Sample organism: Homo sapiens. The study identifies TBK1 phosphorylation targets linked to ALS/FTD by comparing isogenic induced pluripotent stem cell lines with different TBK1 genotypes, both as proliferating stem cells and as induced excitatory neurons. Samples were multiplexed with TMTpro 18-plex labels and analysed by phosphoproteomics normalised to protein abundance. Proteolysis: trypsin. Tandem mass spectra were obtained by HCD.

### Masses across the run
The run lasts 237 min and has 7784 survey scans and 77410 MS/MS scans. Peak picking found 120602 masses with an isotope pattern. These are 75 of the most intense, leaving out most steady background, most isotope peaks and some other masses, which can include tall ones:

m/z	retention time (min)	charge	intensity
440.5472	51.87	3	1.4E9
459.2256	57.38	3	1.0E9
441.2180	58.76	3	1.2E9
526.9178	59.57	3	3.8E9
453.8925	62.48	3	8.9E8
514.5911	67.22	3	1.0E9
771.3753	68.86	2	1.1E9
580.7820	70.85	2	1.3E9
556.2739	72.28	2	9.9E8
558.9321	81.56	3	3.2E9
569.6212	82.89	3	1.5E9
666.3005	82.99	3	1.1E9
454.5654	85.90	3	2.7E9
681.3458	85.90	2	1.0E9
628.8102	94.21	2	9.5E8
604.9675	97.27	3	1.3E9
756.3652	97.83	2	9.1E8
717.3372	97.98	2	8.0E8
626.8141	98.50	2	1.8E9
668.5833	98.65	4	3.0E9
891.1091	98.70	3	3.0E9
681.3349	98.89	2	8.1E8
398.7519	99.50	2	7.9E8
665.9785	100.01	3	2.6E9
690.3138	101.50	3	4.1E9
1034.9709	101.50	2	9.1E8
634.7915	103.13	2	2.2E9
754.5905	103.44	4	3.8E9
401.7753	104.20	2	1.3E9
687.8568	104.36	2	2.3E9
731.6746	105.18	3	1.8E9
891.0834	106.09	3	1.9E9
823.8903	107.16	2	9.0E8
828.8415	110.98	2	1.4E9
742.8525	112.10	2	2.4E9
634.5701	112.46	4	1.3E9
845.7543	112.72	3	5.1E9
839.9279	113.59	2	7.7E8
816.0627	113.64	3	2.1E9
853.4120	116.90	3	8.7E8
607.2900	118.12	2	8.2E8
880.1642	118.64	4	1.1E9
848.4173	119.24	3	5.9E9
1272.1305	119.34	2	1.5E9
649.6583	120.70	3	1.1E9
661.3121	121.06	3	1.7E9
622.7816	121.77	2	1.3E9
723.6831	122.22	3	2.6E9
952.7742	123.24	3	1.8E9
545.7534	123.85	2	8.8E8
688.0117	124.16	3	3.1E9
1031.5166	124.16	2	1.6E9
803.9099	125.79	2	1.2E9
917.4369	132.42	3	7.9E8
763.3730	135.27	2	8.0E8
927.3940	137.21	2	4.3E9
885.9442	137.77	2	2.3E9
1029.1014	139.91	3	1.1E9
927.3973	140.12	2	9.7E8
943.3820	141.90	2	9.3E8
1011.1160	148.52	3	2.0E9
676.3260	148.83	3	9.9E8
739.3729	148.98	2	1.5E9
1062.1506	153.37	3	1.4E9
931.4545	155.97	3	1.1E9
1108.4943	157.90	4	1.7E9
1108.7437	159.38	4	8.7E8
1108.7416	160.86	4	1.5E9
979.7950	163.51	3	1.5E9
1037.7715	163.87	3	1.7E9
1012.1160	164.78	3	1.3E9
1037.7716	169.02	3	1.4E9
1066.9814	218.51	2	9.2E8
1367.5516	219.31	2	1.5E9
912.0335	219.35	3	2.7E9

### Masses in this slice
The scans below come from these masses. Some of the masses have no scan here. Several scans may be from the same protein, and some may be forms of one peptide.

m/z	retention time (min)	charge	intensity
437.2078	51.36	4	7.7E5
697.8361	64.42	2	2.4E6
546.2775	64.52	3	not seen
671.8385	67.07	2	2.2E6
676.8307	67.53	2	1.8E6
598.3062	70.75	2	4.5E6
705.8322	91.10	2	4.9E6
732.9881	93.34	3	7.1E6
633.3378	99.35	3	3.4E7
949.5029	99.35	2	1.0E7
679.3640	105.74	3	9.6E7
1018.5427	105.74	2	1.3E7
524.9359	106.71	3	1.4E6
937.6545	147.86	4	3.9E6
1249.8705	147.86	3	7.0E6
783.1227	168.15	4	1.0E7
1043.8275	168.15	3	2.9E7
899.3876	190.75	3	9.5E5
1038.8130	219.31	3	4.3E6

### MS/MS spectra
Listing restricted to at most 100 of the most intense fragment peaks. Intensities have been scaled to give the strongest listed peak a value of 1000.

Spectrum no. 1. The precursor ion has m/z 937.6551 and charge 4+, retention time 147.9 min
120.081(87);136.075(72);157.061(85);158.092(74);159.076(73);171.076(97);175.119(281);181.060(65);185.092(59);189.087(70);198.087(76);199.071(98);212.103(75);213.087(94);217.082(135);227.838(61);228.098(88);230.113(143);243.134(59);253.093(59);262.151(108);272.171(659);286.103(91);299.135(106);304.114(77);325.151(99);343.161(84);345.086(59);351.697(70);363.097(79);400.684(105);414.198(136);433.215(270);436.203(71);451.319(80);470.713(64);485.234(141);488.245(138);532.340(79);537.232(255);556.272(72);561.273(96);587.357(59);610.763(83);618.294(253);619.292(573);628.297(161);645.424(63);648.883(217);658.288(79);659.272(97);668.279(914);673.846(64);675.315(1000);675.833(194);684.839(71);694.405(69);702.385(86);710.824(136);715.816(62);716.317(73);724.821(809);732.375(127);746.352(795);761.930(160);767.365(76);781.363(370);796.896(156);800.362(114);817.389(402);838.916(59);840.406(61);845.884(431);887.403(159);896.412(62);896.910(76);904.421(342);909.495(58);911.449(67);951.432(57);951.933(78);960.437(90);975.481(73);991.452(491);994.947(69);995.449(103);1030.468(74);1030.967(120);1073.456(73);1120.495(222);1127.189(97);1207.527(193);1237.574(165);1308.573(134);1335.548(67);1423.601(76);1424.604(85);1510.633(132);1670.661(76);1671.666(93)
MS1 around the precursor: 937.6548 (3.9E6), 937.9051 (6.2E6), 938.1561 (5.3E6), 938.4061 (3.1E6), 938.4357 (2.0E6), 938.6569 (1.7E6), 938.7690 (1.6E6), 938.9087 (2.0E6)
Annotation: 175.119 [y1] | 262.151 [y2] | 433.215 [y4] | 561.273 [y5] | 618.294 [y6] | 675.315 [y7] | 746.352 [y8] | 817.389 [y9] | 904.421 [y10] | 991.452 [y11] | 1120.495 [y12] | 1207.527 [y13] | 1308.573 [y14] | 1423.601 [y15] | 1510.633 [y16] | 1670.661 [y17] | 800.362 [b4] | 400.684 [b4++] | 436.203 [b5++] | 1073.456 [b7] | 537.232 [b7++] | 610.763 [b8++] | 1335.548 [b9] | 668.279 [b9++] | 724.821 [b10++] | 781.363 [b11++] | 845.884 [b12++] | 896.412 [b13++] | 960.437 [b14++] | 158.092 [y1-NH3] | 658.288 [y7-NH3] | 887.403 [y10-NH3] | 587.357 [b3-H3PO4] | 702.385 [b4-H3PO4] | 351.697 [b4-H3PO4++] | 470.713 [b6-H2O++] | 975.481 [b7-H3PO4] | 488.245 [b7-H3PO4++] | 1237.574 [b9-H3PO4] | 619.292 [b9-H3PO4++] | 659.272 [b9-H2O++] | 675.833 [b10-H3PO4++] | 715.816 [b10-H2O++] | 732.375 [b11-H3PO4++] | 796.896 [b12-H3PO4++] | 911.449 [b14-H3PO4++] | 951.432 [b14-H2O++] | 994.947 [b15-H2O++] | 1030.468 [b16-H2O++] | 1030.967 [b16-NH3++] | 159.076 [internal AS] | 171.076 [internal TS-H2O] | 189.087 [internal TS] | 199.071 [internal DT-H2O] | 212.103 [internal TQ-H2O] | 217.082 [internal DT] | 230.113 [internal TQ] | 243.134 [internal LE] | 286.103 [internal SDT-H2O] | 304.114 [internal SDT] | 345.086 [internal C[Carbamidomethyl]SD-H2O] | 363.097 [internal C[Carbamidomethyl]SD] | 120.081 [Imm-F] | 716.317 [b10-H2O++ iso1] | 896.910 [b13++ iso1] | 951.933 [b14-H2O++ iso1] | 995.449 [b15-H2O++ iso1] | 1424.604 [y15 iso1] | 1671.666 [y17 iso1]
Putative IDs:
1. [TMTpro]-RGS[Phospho]DASDFDLLETQSAC[Carbamidomethyl]SDTSESSAAGGQGNSR (prob. 0.99)
Protein: Microtubule-actin cross-linking factor 1, isoforms 6/7 (MACF1, O94854)

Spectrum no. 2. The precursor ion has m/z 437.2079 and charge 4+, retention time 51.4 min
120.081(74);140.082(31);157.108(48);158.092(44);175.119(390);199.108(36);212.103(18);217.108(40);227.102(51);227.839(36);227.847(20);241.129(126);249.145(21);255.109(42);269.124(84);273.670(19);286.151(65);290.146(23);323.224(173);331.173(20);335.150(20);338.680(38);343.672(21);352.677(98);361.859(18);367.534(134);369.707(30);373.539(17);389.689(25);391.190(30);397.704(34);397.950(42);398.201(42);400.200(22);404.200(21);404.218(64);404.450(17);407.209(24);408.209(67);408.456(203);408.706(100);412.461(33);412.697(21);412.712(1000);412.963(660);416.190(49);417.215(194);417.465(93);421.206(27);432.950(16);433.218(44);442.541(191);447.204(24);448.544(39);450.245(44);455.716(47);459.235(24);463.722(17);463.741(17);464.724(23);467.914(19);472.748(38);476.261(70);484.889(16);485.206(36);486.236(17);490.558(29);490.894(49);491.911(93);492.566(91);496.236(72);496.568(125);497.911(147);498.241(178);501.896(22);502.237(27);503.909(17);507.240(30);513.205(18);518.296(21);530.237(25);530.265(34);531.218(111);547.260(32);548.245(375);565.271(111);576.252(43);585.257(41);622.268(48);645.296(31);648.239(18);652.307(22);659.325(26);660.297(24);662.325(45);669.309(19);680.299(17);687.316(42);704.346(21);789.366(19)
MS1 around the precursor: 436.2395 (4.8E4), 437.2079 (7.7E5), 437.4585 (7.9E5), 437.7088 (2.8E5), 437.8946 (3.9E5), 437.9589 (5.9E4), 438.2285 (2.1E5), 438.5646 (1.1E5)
Annotation: nothing assigned
Putative IDs: unknown

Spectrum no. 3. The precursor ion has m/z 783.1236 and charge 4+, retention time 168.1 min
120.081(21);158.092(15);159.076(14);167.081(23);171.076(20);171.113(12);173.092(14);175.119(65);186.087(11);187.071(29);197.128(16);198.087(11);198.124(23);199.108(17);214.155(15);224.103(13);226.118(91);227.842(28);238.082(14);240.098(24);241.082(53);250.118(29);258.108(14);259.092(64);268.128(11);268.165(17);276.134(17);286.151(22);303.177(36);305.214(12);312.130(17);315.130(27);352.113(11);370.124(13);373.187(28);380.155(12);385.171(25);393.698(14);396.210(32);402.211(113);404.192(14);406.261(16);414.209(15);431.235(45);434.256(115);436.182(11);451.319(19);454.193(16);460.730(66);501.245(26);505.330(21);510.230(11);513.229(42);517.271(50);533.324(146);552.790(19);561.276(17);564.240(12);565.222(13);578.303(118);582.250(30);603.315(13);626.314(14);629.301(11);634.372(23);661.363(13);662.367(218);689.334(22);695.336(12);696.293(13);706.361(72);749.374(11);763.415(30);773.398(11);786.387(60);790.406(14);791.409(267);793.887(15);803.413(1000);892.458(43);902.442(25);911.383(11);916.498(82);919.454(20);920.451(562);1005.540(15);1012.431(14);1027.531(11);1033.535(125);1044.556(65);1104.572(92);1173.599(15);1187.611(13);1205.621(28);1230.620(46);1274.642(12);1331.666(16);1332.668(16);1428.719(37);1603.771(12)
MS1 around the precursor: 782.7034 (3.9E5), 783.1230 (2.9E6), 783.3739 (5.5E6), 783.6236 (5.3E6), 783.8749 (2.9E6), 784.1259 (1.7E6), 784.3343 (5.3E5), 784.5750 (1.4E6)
Annotation: 175.119 [y1] | 303.177 [y2] | 431.235 [y3] | 578.303 [y4] | 706.361 [y5] | 803.413 [y6] | 402.211 [y6++] | 916.498 [y7] | 1044.556 [y8] | 1173.599 [y9] | 1230.620 [y10] | 1331.666 [y11] | 1428.719 [y12] | 434.256 [b1] | 533.324 [b2] | 662.367 [b3] | 791.409 [b4] | 920.451 [b5] | 1033.535 [b6] | 1104.572 [b7] | 1205.621 [b8] | 158.092 [y1-NH3] | 286.151 [y2-NH3] | 414.209 [y3-NH3] | 561.276 [y4-NH3] | 689.334 [y5-NH3] | 786.387 [y6-NH3] | 393.698 [y6-NH3++] | 1027.531 [y8-NH3] | 749.374 [y13-H3PO4++] | 773.398 [b4-H2O] | 902.442 [b5-H2O] | 1187.611 [b8-H2O] | 1274.642 [b9-H2O] | 1603.771 [b13-H3PO4] | 406.261 [a1] | 505.330 [a2] | 634.372 [a3] | 763.415 [a4] | 892.458 [a5] | 1005.540 [a6] | 159.076 [internal TG] | 171.113 [internal PT-CO] | 173.092 [internal AT] | 186.087 [internal GQ] | 187.071 [internal GE] | 198.124 [internal PQ-CO] | 199.108 [internal PT] | 226.118 [internal PQ] | 240.098 [internal EQ-H2O] | 241.082 [internal EE-H2O] | 258.108 [internal EQ] | 259.092 [internal EE] | 276.134 [internal QF] | 315.130 [internal GEQ] | 373.187 [internal PQF] | 385.171 [internal PTGE] | 404.192 [internal QFQ] | 501.245 [internal PQFQ] | 513.229 [internal PTGEQ] | 626.314 [internal PTGEQI] | 629.301 [internal PQFQQ] | 120.081 [Imm-F] | 305.214 [intact tag] | 1332.668 [y11 iso1]
Putative IDs:
1. [TMTpro]-EVEEELATSGGQS[Phospho]PTGEQIPQFQQR (prob. 0.95)
Protein: Microtubule-actin cross-linking factor 1, isoforms 6/7 (MACF1, O94854)

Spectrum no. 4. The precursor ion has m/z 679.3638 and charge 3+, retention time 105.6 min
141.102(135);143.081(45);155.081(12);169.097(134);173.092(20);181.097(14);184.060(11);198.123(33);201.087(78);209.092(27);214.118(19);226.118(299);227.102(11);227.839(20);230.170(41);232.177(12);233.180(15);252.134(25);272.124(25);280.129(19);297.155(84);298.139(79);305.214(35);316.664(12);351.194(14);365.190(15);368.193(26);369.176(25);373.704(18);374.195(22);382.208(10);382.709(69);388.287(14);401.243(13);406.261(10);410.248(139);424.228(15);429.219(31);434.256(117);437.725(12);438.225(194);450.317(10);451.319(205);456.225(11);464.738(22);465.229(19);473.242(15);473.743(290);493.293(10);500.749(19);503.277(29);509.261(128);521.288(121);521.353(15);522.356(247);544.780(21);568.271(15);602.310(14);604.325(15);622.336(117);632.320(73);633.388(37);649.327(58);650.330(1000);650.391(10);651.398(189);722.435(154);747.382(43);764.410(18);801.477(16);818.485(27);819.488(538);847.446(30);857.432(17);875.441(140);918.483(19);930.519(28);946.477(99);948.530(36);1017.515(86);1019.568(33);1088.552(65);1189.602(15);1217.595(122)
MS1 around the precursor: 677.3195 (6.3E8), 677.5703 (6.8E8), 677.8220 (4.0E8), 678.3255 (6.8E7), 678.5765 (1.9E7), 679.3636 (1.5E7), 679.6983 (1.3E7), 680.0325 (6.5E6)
Annotation: 451.319 [y1] | 522.356 [y2] | 651.398 [y3] | 722.435 [y4] | 819.488 [y5] | 410.248 [y5++] | 948.530 [y6] | 1019.568 [y7] | 434.256 [b1] | 521.288 [b2] | 650.330 [b3] | 747.382 [b4] | 875.441 [b5] | 946.477 [b6] | 1017.515 [b7] | 1088.552 [b8] | 1217.595 [b9] | 633.388 [y3-H2O] | 801.477 [y5-H2O] | 401.243 [y5-H2O++] | 930.519 [y6-H2O] | 503.277 [b2-H2O] | 632.320 [b3-H2O] | 857.432 [b5-H2O] | 406.261 [a1] | 493.293 [a2] | 622.336 [a3] | 847.446 [a5] | 918.483 [a6] | 1189.602 [a9] | 141.102 [internal PA-CO] | 143.081 [internal AA] | 169.097 [internal PA] | 173.092 [internal AE-CO] | 198.123 [internal PQ-CO] | 201.087 [internal AE] | 209.092 [internal EP-H2O] | 214.118 [internal AAA] | 226.118 [internal PQ] | 227.102 [internal EP] | 272.124 [internal AAE] | 280.129 [internal AEP-H2O] | 297.155 [internal PQA] | 298.139 [internal AEP] | 368.193 [internal PQAA] | 369.176 [internal AAEP] | 568.271 [internal PQAAAE] | 305.214 [intact tag]
Putative IDs:
1. [TMTpro]-ESEPQAAAEPAEAK[TMTpro] (prob. 0.99)
Protein: Brain acid soluble protein 1 (BASP1, P80723)

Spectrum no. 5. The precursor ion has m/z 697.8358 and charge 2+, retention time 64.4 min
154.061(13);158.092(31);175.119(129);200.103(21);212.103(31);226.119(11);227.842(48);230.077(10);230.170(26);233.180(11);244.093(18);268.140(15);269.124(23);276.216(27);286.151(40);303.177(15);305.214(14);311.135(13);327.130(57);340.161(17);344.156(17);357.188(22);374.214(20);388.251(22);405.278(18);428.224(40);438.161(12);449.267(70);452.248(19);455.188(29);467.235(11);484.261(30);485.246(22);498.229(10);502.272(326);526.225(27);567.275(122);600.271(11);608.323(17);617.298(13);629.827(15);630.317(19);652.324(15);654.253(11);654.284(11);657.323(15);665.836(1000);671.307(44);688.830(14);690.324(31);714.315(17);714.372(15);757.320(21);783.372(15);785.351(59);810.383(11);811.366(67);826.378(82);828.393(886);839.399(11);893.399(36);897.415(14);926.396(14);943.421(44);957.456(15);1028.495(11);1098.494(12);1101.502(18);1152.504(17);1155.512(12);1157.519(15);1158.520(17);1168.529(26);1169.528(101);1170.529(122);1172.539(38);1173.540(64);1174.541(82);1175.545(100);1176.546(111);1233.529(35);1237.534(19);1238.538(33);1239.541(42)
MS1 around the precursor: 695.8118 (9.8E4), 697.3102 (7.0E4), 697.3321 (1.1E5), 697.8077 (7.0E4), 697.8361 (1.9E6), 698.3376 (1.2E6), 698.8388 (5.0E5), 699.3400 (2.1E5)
Annotation: 175.119 [y1] | 303.177 [y2] | 374.214 [y3] | 502.272 [y4] | 617.298 [y5] | 828.393 [y7] | 943.421 [y8] | 452.248 [b1] | 567.275 [b2] | 893.399 [b5] | 158.092 [y1-NH3] | 286.151 [y2-NH3] | 357.188 [y3-NH3] | 484.261 [y4-H2O] | 485.246 [y4-NH3] | 600.271 [y5-NH3] | 714.315 [y6-NH3] | 810.383 [y7-H2O] | 811.366 [y7-NH3] | 926.396 [y8-NH3] | 714.372 [b4-CH4SO] | 957.456 [b6-CH4SO] | 1028.495 [b7-CH4SO] | 665.836 [parent-CH4SO++] | 688.830 [parent-H2O++] | 327.130 [internal DPN] | 455.188 [internal PNDQ] | 526.225 [internal PNDQA] | 654.284 [internal PNDQAQ] | 305.214 [intact tag]
Putative IDs:
1. [TMTpro]-M[Oxidation]DPNDQAQR (prob. 0.99)
Protein: Engulfment and cell motility protein 2 (ELMO2, Q96JJ3)

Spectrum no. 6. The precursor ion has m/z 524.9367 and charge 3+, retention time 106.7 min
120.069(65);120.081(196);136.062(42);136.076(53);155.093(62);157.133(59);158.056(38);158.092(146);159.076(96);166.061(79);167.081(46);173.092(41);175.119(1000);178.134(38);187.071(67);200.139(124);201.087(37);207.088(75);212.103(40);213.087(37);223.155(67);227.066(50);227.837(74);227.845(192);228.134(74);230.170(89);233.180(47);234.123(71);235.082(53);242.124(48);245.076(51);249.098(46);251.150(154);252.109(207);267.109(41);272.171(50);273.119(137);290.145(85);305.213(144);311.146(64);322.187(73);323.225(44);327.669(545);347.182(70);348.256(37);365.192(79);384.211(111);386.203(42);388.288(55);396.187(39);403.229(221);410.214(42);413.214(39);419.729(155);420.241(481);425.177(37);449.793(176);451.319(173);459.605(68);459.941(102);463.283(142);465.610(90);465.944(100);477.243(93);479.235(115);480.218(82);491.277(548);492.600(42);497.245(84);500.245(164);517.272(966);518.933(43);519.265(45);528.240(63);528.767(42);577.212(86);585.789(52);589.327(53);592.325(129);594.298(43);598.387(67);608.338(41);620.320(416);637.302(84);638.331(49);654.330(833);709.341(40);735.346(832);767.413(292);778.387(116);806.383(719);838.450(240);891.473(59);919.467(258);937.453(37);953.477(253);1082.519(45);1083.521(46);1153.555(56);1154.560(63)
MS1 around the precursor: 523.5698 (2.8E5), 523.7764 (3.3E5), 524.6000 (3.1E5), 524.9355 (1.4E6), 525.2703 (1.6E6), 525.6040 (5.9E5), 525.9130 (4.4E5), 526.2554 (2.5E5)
Annotation: 175.119 [y1] | 290.145 [y2] | 403.229 [y3] | 517.272 [y4] | 654.330 [y5] | 327.669 [y5++] | 767.413 [y6] | 384.211 [y6++] | 838.450 [y7] | 419.729 [y7++] | 953.477 [y8] | 477.243 [y8++] | 1082.519 [y9] | 1153.555 [y10] | 420.241 [b1] | 491.277 [b2] | 620.320 [b3] | 735.346 [b4] | 806.383 [b5] | 919.467 [b6] | 528.767 [b7++] | 585.789 [b8++] | 158.092 [y1-NH3] | 273.119 [y2-NH3] | 386.203 [y3-NH3] | 500.245 [y4-NH3] | 637.302 [y5-NH3] | 463.283 [a2] | 592.325 [a3] | 778.387 [a5] | 891.473 [a6] | 518.933 [parent-H2O+++] | 519.265 [parent-NH3+++] | 159.076 [internal DA-CO] | 173.092 [internal AE-CO] | 187.071 [internal DA] | 200.139 [internal NL-CO] | 201.087 [internal AE] | 223.155 [internal LH-CO] | 227.066 [internal ED-H2O] | 228.134 [internal NL] | 245.076 [internal ED] | 251.150 [internal LH] | 252.109 [internal HN] | 322.187 [internal ALH] | 365.192 [internal LHN] | 480.218 [internal HNLD] | 305.213 [intact tag] | 1083.521 [y9 iso1] | 1154.560 [y10 iso1]
Putative IDs:
1. [TMTpro]-DAEDALHNLDR (prob. 0.99)
Protein: Serine/arginine-rich splicing factor 10 (SRSF10, O75494)

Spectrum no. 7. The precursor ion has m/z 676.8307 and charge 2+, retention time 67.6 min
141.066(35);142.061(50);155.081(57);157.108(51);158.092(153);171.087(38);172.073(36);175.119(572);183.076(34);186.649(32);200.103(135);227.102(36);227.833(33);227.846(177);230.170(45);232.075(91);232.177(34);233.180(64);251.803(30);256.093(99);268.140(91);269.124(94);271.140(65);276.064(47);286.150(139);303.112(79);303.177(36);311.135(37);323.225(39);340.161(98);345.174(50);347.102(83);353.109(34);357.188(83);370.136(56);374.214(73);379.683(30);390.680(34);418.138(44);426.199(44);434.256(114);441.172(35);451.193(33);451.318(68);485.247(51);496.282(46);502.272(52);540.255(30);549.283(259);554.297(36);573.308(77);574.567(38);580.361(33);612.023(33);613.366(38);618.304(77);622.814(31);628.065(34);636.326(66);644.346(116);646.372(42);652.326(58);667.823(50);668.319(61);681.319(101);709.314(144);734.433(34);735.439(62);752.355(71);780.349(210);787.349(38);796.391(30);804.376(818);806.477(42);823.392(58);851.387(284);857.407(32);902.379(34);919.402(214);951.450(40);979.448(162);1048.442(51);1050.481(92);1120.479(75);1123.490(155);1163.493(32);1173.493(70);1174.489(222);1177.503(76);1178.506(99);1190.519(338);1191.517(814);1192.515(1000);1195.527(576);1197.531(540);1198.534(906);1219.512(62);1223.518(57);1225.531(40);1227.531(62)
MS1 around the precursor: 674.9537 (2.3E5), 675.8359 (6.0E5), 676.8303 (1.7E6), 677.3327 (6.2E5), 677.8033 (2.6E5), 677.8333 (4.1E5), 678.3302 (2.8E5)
Annotation: 175.119 [y1] | 303.177 [y2] | 374.214 [y3] | 502.272 [y4] | 573.308 [y5] | 644.346 [y6] | 804.376 [y7] | 919.402 [y8] | 434.256 [b1] | 549.283 [b2] | 709.314 [b3] | 780.349 [b4] | 851.387 [b5] | 979.448 [b6] | 1050.481 [b7] | 157.108 [y1-H2O] | 158.092 [y1-NH3] | 286.150 [y2-NH3] | 357.188 [y3-NH3] | 485.247 [y4-NH3] | 787.349 [y7-NH3] | 902.379 [y8-NH3] | 681.319 [a3] | 752.355 [a4] | 823.392 [a5] | 951.450 [a6] | 667.823 [parent-H2O++] | 668.319 [parent-NH3++] | 271.140 [internal AAQ] | 303.112 [internal C[Carbamidomethyl]AA] | 347.102 [internal DC[Carbamidomethyl]A] | 418.138 [internal DC[Carbamidomethyl]AA]
Putative IDs:
1. [TMTpro]-EDC[Carbamidomethyl]AAQAQR (prob. 0.99)
Protein: Leucine zipper putative tumor suppressor 2 (LZTS2, Q9BRK4)

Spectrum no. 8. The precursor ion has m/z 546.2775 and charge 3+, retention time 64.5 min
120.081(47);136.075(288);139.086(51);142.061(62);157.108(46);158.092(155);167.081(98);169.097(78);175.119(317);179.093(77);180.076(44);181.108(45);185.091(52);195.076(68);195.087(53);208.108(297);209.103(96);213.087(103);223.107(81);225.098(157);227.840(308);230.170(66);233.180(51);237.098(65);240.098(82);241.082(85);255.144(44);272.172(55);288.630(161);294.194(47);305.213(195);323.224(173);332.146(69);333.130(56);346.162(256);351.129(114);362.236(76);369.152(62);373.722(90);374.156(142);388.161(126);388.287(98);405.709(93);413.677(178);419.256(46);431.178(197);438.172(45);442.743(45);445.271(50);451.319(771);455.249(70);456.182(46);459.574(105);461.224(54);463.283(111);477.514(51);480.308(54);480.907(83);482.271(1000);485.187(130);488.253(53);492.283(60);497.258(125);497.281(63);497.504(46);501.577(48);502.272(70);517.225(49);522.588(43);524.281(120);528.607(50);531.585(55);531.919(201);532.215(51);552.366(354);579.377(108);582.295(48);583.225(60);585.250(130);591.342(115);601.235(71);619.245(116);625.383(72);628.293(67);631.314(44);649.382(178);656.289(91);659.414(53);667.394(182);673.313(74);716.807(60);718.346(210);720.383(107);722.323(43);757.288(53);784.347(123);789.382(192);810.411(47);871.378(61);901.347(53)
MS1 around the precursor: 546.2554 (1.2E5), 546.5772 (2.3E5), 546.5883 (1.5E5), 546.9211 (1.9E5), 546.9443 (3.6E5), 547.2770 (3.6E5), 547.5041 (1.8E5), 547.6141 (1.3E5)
Annotation: 175.119 [y1] | 502.272 [y4] | 631.314 [y5] | 718.346 [y6] | 789.382 [y7] | 362.236 [b1] | 463.283 [b2] | 591.342 [b3] | 720.383 [b4] | 157.108 [y1-H2O] | 158.092 [y1-NH3] | 445.271 [b2-H2O] | 305.213 [intact tag]
Putative IDs:
1. [TMTpro]-GTQEQASEQQAR (prob. 0.90)
Protein: Ninein-like protein (NINL, Q9Y2I6)

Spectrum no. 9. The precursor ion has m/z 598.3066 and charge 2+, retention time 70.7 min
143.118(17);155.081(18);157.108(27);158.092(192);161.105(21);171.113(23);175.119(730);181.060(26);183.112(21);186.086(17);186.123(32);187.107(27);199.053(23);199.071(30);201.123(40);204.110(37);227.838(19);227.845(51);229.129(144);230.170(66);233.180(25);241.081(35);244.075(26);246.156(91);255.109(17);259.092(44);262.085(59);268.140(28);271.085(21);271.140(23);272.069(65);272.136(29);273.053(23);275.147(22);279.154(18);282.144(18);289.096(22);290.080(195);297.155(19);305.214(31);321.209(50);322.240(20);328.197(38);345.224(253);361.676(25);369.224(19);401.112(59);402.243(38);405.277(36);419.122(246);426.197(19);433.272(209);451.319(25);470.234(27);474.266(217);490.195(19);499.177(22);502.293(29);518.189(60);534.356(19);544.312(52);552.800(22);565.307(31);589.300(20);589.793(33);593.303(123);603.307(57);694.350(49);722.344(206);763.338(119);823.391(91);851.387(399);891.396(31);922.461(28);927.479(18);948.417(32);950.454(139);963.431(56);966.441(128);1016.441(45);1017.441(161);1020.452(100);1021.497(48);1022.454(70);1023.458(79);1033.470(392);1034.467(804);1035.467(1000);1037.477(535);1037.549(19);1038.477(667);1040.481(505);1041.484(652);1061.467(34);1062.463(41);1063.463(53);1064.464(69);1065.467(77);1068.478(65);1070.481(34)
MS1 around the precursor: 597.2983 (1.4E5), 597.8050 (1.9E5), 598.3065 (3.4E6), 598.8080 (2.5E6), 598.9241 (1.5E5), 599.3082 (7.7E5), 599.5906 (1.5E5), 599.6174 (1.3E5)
Annotation: 175.119 [y1] | 246.156 [y2] | 345.224 [y3] | 474.266 [y4] | 603.307 [y5] | 763.338 [y6] | 433.272 [b1] | 593.303 [b2] | 722.344 [b3] | 851.387 [b4] | 950.454 [b5] | 1021.497 [b6] | 157.108 [y1-H2O] | 158.092 [y1-NH3] | 229.129 [y2-NH3] | 328.197 [y3-NH3] | 405.277 [a1] | 565.307 [a2] | 694.350 [a3] | 823.391 [a4] | 922.461 [a5] | 589.300 [parent-H2O++] | 589.793 [parent-NH3++] | 401.112 [internal C[Carbamidomethyl]EE-H2O] | 419.122 [internal C[Carbamidomethyl]EE] | 518.189 [internal C[Carbamidomethyl]EEV] | 305.214 [intact tag]
Putative IDs:
1. [TMTpro]-QC[Carbamidomethyl]EEVAR (prob. 0.99)
Protein: Galactokinase (GALK1, P51570)

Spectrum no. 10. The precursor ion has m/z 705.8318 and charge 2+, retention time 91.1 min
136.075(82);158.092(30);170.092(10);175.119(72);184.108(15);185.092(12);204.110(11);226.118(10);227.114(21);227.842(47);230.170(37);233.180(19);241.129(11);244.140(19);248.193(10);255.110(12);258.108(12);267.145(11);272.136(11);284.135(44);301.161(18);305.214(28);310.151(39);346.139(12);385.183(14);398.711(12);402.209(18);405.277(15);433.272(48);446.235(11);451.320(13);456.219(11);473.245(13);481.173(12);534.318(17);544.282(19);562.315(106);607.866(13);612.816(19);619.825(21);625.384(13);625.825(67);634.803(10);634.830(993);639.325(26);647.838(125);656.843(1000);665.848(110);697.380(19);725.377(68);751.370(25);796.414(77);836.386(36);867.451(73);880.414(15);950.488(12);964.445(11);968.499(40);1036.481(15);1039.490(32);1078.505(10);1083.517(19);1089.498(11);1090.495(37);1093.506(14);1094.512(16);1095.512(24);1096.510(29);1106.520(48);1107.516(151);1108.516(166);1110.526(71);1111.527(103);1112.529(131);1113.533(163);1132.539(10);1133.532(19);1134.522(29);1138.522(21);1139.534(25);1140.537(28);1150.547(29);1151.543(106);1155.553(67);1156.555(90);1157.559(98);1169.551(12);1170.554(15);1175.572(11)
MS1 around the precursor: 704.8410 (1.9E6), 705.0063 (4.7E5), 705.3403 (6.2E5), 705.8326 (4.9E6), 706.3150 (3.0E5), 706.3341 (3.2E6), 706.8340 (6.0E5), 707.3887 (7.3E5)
Annotation: 175.119 [y1] | 433.272 [b1] | 562.315 [b2] | 725.377 [b3] | 796.414 [b4] | 867.451 [b5] | 968.499 [b6] | 158.092 [y1-NH3] | 244.140 [y2-H3PO4] | 446.235 [y4-H3PO4] | 751.370 [y7-H3PO4] | 880.414 [y8-H3PO4] | 950.488 [b6-H2O] | 405.277 [a1] | 534.318 [a2] | 697.380 [a3] | 656.843 [parent-H3PO4++] | 136.075 [Imm-Y] | 305.214 [intact tag]
Putative IDs:
1. [TMTpro]-QEYAATTS[Phospho]R (prob. 0.95)
Protein: SLAIN motif-containing protein 2 (SLAIN2, Q9P270)

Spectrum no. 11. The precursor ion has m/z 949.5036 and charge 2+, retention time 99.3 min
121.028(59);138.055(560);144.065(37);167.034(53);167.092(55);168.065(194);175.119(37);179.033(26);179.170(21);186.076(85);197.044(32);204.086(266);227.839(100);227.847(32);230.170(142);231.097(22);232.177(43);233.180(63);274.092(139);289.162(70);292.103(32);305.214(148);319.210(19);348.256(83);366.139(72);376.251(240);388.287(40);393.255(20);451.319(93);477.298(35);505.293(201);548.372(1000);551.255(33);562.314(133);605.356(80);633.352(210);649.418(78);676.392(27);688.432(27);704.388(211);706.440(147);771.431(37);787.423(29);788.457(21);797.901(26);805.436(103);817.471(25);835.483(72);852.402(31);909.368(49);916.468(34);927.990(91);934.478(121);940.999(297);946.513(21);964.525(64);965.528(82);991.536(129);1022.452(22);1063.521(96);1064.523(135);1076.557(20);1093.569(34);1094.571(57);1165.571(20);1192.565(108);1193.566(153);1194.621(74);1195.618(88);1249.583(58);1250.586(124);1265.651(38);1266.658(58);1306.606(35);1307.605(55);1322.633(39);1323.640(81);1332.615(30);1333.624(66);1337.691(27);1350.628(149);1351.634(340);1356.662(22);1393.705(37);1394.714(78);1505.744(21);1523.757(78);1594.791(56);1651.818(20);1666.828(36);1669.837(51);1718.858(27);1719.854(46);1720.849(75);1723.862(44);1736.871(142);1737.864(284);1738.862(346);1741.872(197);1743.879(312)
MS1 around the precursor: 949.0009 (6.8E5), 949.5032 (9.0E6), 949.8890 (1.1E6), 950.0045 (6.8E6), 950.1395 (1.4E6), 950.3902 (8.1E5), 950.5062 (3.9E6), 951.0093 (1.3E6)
Annotation: 451.319 [y1] | 548.372 [y2] | 649.418 [y3] | 706.440 [y4] | 835.483 [y5] | 964.525 [y6] | 1093.569 [y7] | 1194.621 [y8] | 1265.651 [y9] | 1393.705 [y11] | 376.251 [b1] | 505.293 [b2] | 562.314 [b3] | 633.352 [b4] | 704.388 [b5] | 805.436 [b6] | 934.478 [b7] | 1063.521 [b8] | 1192.565 [b9] | 1249.583 [b10] | 1350.628 [b11] | 688.432 [y4-H2O] | 817.471 [y5-H2O] | 946.513 [y6-H2O] | 787.423 [b6-H2O] | 916.468 [b7-H2O] | 1332.615 [b11-H2O] | 348.256 [a1] | 477.298 [a2] | 605.356 [a4] | 676.392 [a5] | 1322.633 [a11] | 305.214 [intact tag] | 1193.566 [b9 iso1] | 1195.618 [y8 iso1] | 1266.658 [y9 iso1]
Putative IDs:
1. [TMTpro]-AEGAATEEEGTPK[TMTpro] (prob. 0.99)
Protein: Brain acid soluble protein 1 (BASP1, P80723)

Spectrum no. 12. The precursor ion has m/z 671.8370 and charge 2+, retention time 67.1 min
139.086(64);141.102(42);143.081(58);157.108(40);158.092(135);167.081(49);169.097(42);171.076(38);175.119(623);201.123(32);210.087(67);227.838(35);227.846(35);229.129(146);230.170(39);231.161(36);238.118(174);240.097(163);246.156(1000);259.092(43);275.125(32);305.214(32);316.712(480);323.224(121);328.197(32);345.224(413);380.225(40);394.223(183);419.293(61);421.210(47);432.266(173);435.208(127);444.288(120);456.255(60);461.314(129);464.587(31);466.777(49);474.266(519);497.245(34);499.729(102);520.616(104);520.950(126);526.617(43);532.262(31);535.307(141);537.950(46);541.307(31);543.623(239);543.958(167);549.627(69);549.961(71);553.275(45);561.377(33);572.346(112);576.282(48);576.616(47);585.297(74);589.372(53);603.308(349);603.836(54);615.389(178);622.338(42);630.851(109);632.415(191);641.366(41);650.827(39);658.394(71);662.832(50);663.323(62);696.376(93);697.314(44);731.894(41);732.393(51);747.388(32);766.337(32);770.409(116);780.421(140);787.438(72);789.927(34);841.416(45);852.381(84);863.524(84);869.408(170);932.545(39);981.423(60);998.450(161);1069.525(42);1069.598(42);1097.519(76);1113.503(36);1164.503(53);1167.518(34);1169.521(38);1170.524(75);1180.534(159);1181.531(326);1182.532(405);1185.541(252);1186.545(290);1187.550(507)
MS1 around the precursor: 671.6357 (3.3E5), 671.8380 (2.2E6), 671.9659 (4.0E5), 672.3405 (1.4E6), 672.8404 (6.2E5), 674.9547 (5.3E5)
Against scan 9, the neutral mass is about 147.06 Da heavier. Shared peaks include that scan's y1, y2, y3, y4 and y5. Shifted by that mass: scan 9's b3 to 869.408 (b4 here), b4 to 998.450 (b5 here), b5 to 1097.519 (b6 here).
Annotation: 175.119 [y1] | 246.156 [y2] | 345.224 [y3] | 474.266 [y4] | 603.308 [y5] | 461.314 [b1] | 589.372 [b2] | 869.408 [b4] | 435.208 [b4++] | 998.450 [b5] | 499.729 [b5++] | 1097.519 [b6] | 157.108 [y1-H2O] | 158.092 [y1-NH3] | 229.129 [y2-NH3] | 328.197 [y3-NH3] | 456.255 [y4-H2O] | 585.297 [y5-H2O] | 572.346 [b2-NH3] | 852.381 [b4-NH3] | 981.423 [b5-NH3] | 561.377 [a2] | 841.416 [a4] | 1069.525 [a6] | 662.832 [parent-H2O++] | 663.323 [parent-NH3++] | 305.214 [intact tag]
Putative IDs:
1. [TMTpro]-RQC[Trioxidation]EEVAR (prob. 0.90)
Protein: Galactokinase (GALK1, P51570)

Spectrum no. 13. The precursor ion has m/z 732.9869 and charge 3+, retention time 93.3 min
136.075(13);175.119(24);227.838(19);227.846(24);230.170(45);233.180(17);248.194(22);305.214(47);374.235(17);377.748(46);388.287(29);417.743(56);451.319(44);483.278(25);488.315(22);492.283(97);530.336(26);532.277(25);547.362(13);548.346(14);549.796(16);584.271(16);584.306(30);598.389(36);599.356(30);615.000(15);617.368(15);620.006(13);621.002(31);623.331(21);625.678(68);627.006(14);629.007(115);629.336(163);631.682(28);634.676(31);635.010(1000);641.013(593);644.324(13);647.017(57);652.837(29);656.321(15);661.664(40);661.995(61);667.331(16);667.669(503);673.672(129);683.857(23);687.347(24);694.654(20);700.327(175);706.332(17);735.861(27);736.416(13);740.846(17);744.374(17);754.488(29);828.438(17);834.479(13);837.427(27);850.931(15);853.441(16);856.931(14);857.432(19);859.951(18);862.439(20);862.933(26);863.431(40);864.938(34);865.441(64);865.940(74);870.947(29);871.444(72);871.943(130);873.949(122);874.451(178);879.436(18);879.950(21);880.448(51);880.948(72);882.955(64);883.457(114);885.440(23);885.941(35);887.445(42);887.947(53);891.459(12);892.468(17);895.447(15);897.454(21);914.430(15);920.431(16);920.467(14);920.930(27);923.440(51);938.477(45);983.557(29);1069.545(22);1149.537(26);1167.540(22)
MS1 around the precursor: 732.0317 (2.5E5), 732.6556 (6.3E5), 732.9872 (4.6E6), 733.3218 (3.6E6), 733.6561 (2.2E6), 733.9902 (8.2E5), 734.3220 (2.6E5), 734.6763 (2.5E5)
Annotation: 451.319 [y1] | 598.389 [y2] | 754.488 [y3] | 377.748 [y3++] | 983.557 [y5] | 492.283 [y5++] | 549.796 [y6++] | 483.278 [y5-H2O++] | 584.306 [y7-H3PO4++] | 652.837 [y8-H3PO4++] | 530.336 [b2-H3PO4] | 700.327 [parent-H3PO4+++] | 305.214 [intact tag]
Putative IDs:
1. [TMTpro]-S[Phospho]RS[Phospho]HS[Phospho]DNDRFK[TMTpro] (prob. 0.45)
Protein: Serine/arginine-rich splicing factor 10 (SRSF10, O75494), if the peptide is right

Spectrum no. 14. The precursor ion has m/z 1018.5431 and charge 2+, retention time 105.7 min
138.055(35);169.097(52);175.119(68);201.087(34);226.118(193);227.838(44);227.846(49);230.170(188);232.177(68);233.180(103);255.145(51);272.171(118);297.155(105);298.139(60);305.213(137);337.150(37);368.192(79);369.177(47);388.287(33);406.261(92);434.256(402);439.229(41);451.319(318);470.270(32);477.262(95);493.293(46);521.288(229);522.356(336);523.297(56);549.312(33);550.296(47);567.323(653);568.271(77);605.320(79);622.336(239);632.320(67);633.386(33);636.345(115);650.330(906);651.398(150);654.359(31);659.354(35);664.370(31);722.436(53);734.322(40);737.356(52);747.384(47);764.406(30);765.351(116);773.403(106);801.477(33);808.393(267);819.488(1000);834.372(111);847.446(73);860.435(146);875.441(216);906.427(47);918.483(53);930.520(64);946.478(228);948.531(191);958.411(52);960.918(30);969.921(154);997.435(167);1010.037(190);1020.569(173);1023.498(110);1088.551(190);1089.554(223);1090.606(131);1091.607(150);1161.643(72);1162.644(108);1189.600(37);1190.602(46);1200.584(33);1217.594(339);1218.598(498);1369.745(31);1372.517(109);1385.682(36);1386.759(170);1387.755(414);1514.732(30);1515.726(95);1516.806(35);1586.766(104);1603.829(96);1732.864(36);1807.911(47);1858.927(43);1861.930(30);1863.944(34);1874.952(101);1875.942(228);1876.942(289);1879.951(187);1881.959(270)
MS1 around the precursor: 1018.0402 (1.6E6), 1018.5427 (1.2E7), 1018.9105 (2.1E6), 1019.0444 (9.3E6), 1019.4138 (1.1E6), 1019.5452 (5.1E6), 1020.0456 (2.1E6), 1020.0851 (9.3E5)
The same neutral mass as scan 4, in a different charge state and at about the same time. The peaks in common include that scan's b8, b9, y1, y2, y3, y4, y5 and y6.
Annotation: 451.319 [y1] | 522.356 [y2] | 651.398 [y3] | 722.436 [y4] | 819.488 [y5] | 948.531 [y6] | 1090.606 [y8] | 1161.643 [y9] | 1386.759 [y11] | 434.256 [b1] | 521.288 [b2] | 650.330 [b3] | 747.384 [b4] | 875.441 [b5] | 946.478 [b6] | 1088.551 [b8] | 1217.594 [b9] | 1385.682 [b11] | 1514.732 [b12] | 633.386 [y3-H2O] | 801.477 [y5-H2O] | 930.520 [y6-H2O] | 636.345 [y10-H2O++] | 632.320 [b3-H2O] | 406.261 [a1] | 493.293 [a2] | 622.336 [a3] | 847.446 [a5] | 918.483 [a6] | 1189.600 [a9] | 1010.037 [parent-NH3++] | 169.097 [internal PA] | 201.087 [internal AE] | 226.118 [internal PQ] | 297.155 [internal PQA] | 298.139 [internal AEP] | 368.192 [internal PQAA] | 369.177 [internal AAEP] | 439.229 [internal PQAAA] | 568.271 [internal PQAAAE] | 305.213 [intact tag] | 1089.554 [b8 iso1] | 1091.607 [y8 iso1] | 1190.602 [a9 iso1] | 1218.598 [b9 iso1]
Putative IDs:
1. [TMTpro]-ESEPQAAAEPAEAK[TMTpro] (prob. 0.99)
Protein: Brain acid soluble protein 1 (BASP1, P80723)

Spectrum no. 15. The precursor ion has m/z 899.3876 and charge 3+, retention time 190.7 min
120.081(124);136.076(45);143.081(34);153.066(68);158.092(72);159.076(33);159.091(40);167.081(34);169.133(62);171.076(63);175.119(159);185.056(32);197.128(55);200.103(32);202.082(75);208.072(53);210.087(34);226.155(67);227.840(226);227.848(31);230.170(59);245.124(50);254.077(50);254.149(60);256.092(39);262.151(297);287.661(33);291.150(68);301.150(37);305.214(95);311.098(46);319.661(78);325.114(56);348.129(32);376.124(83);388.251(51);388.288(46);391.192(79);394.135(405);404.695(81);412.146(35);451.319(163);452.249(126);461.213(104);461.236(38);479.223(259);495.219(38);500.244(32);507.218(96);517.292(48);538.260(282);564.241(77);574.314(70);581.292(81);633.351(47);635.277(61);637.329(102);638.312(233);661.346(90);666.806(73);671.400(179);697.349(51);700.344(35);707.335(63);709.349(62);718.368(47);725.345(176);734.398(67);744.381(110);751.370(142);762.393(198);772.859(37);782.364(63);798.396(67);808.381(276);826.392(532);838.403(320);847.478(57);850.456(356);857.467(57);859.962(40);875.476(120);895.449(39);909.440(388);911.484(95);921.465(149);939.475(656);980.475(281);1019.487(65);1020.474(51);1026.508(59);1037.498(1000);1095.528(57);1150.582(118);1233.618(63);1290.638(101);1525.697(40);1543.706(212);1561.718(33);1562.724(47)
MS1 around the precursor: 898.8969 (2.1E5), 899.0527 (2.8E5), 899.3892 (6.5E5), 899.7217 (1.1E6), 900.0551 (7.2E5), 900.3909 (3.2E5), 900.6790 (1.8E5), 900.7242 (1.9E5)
Annotation: 175.119 [y1] | 262.151 [y2] | 391.192 [y3] | 538.260 [y4] | 637.329 [y5] | 751.370 [y6] | 838.403 [y7] | 909.440 [y8] | 980.475 [y9] | 1037.498 [y10] | 1150.582 [y11] | 452.249 [b1] | 581.292 [b2] | 638.312 [b3] | 725.345 [b4] | 826.392 [b5] | 939.475 [b6] | 1026.508 [b7] | 158.092 [y1-NH3] | 245.124 [y2-NH3] | 1019.487 [y10-H2O] | 1020.474 [y10-NH3] | 1233.618 [y12-H3PO4] | 1290.638 [y13-H3PO4] | 517.292 [b2-CH4SO] | 574.314 [b3-CH4SO] | 661.346 [b4-CH4SO] | 707.335 [b4-H2O] | 762.393 [b5-CH4SO] | 808.381 [b5-H2O] | 875.476 [b6-CH4SO] | 921.465 [b6-H2O] | 1095.528 [b8-H3PO4] | 697.349 [a4] | 798.396 [a5] | 911.484 [a6] | 143.081 [internal AA] | 159.076 [internal AS] | 200.103 [internal GAA] | 202.082 [internal SN] | 301.150 [internal SNV] | 120.081 [Imm-F] | 305.214 [intact tag]
Putative IDs:
1. [TMTpro]-M[Oxidation]EGSTISS[Phospho]N[Deamidated]GT[Phospho]LGAASNVFESR (prob. 0.85)
Protein: Microtubule-actin cross-linking factor 1, isoforms 6/7 (MACF1, O94854)

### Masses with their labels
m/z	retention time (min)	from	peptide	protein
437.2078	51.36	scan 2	unknown	-
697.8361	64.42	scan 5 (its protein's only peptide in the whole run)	[TMTpro]-M[Oxidation]DPNDQAQR	ELMO2 (rests on one peptide)
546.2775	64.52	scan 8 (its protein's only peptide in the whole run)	[TMTpro]-GTQEQASEQQAR	NINL (rests on one peptide)
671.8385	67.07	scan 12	[TMTpro]-RQC[Trioxidation]EEVAR	GALK1
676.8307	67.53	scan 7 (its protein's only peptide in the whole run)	[TMTpro]-EDC[Carbamidomethyl]AAQAQR	LZTS2 (rests on one peptide)
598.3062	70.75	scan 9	[TMTpro]-QC[Carbamidomethyl]EEVAR	GALK1
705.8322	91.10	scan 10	[TMTpro]-QEYAATTS[Phospho]R	SLAIN2
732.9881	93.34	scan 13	[TMTpro]-S[Phospho]RS[Phospho]HS[Phospho]DNDRFK[TMTpro] (only a guess)	SRSF10, if the peptide is right
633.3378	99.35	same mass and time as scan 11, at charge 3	[TMTpro]-AEGAATEEEGTPK[TMTpro]	BASP1
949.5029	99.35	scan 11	[TMTpro]-AEGAATEEEGTPK[TMTpro]	BASP1
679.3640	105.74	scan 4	[TMTpro]-ESEPQAAAEPAEAK[TMTpro]	BASP1
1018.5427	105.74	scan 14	[TMTpro]-ESEPQAAAEPAEAK[TMTpro]	BASP1
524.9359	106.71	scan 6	[TMTpro]-DAEDALHNLDR	SRSF10
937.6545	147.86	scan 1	[TMTpro]-RGS[Phospho]DASDFDLLETQSAC[Carbamidomethyl]SDTSESSAAGGQGNSR	MACF1
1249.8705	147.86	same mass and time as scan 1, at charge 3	[TMTpro]-RGS[Phospho]DASDFDLLETQSAC[Carbamidomethyl]SDTSESSAAGGQGNSR	MACF1
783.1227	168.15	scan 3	[TMTpro]-EVEEELATSGGQS[Phospho]PTGEQIPQFQQR	MACF1
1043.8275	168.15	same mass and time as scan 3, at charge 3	[TMTpro]-EVEEELATSGGQS[Phospho]PTGEQIPQFQQR	MACF1
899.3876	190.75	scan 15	[TMTpro]-M[Oxidation]EGSTISS[Phospho]N[Deamidated]GT[Phospho]LGAASNVFESR	MACF1
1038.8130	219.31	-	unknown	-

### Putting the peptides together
- Scans 1, 3 and 15: 3 peptides of Microtubule-actin cross-linking factor 1, isoforms 6/7 (MACF1, O94854). These scans cover residues 65-86, 1707-1731 and 3455-3487 of its 3515 residues.
- Scans 4, 11 and 14: 2 peptides of Brain acid soluble protein 1 (BASP1, P80723). These scans cover residues 26-52 of its 227 residues.
- Scans 9 and 12: 2 peptides of Galactokinase (GALK1, P51570). These scans cover residues 241-248 of its 392 residues.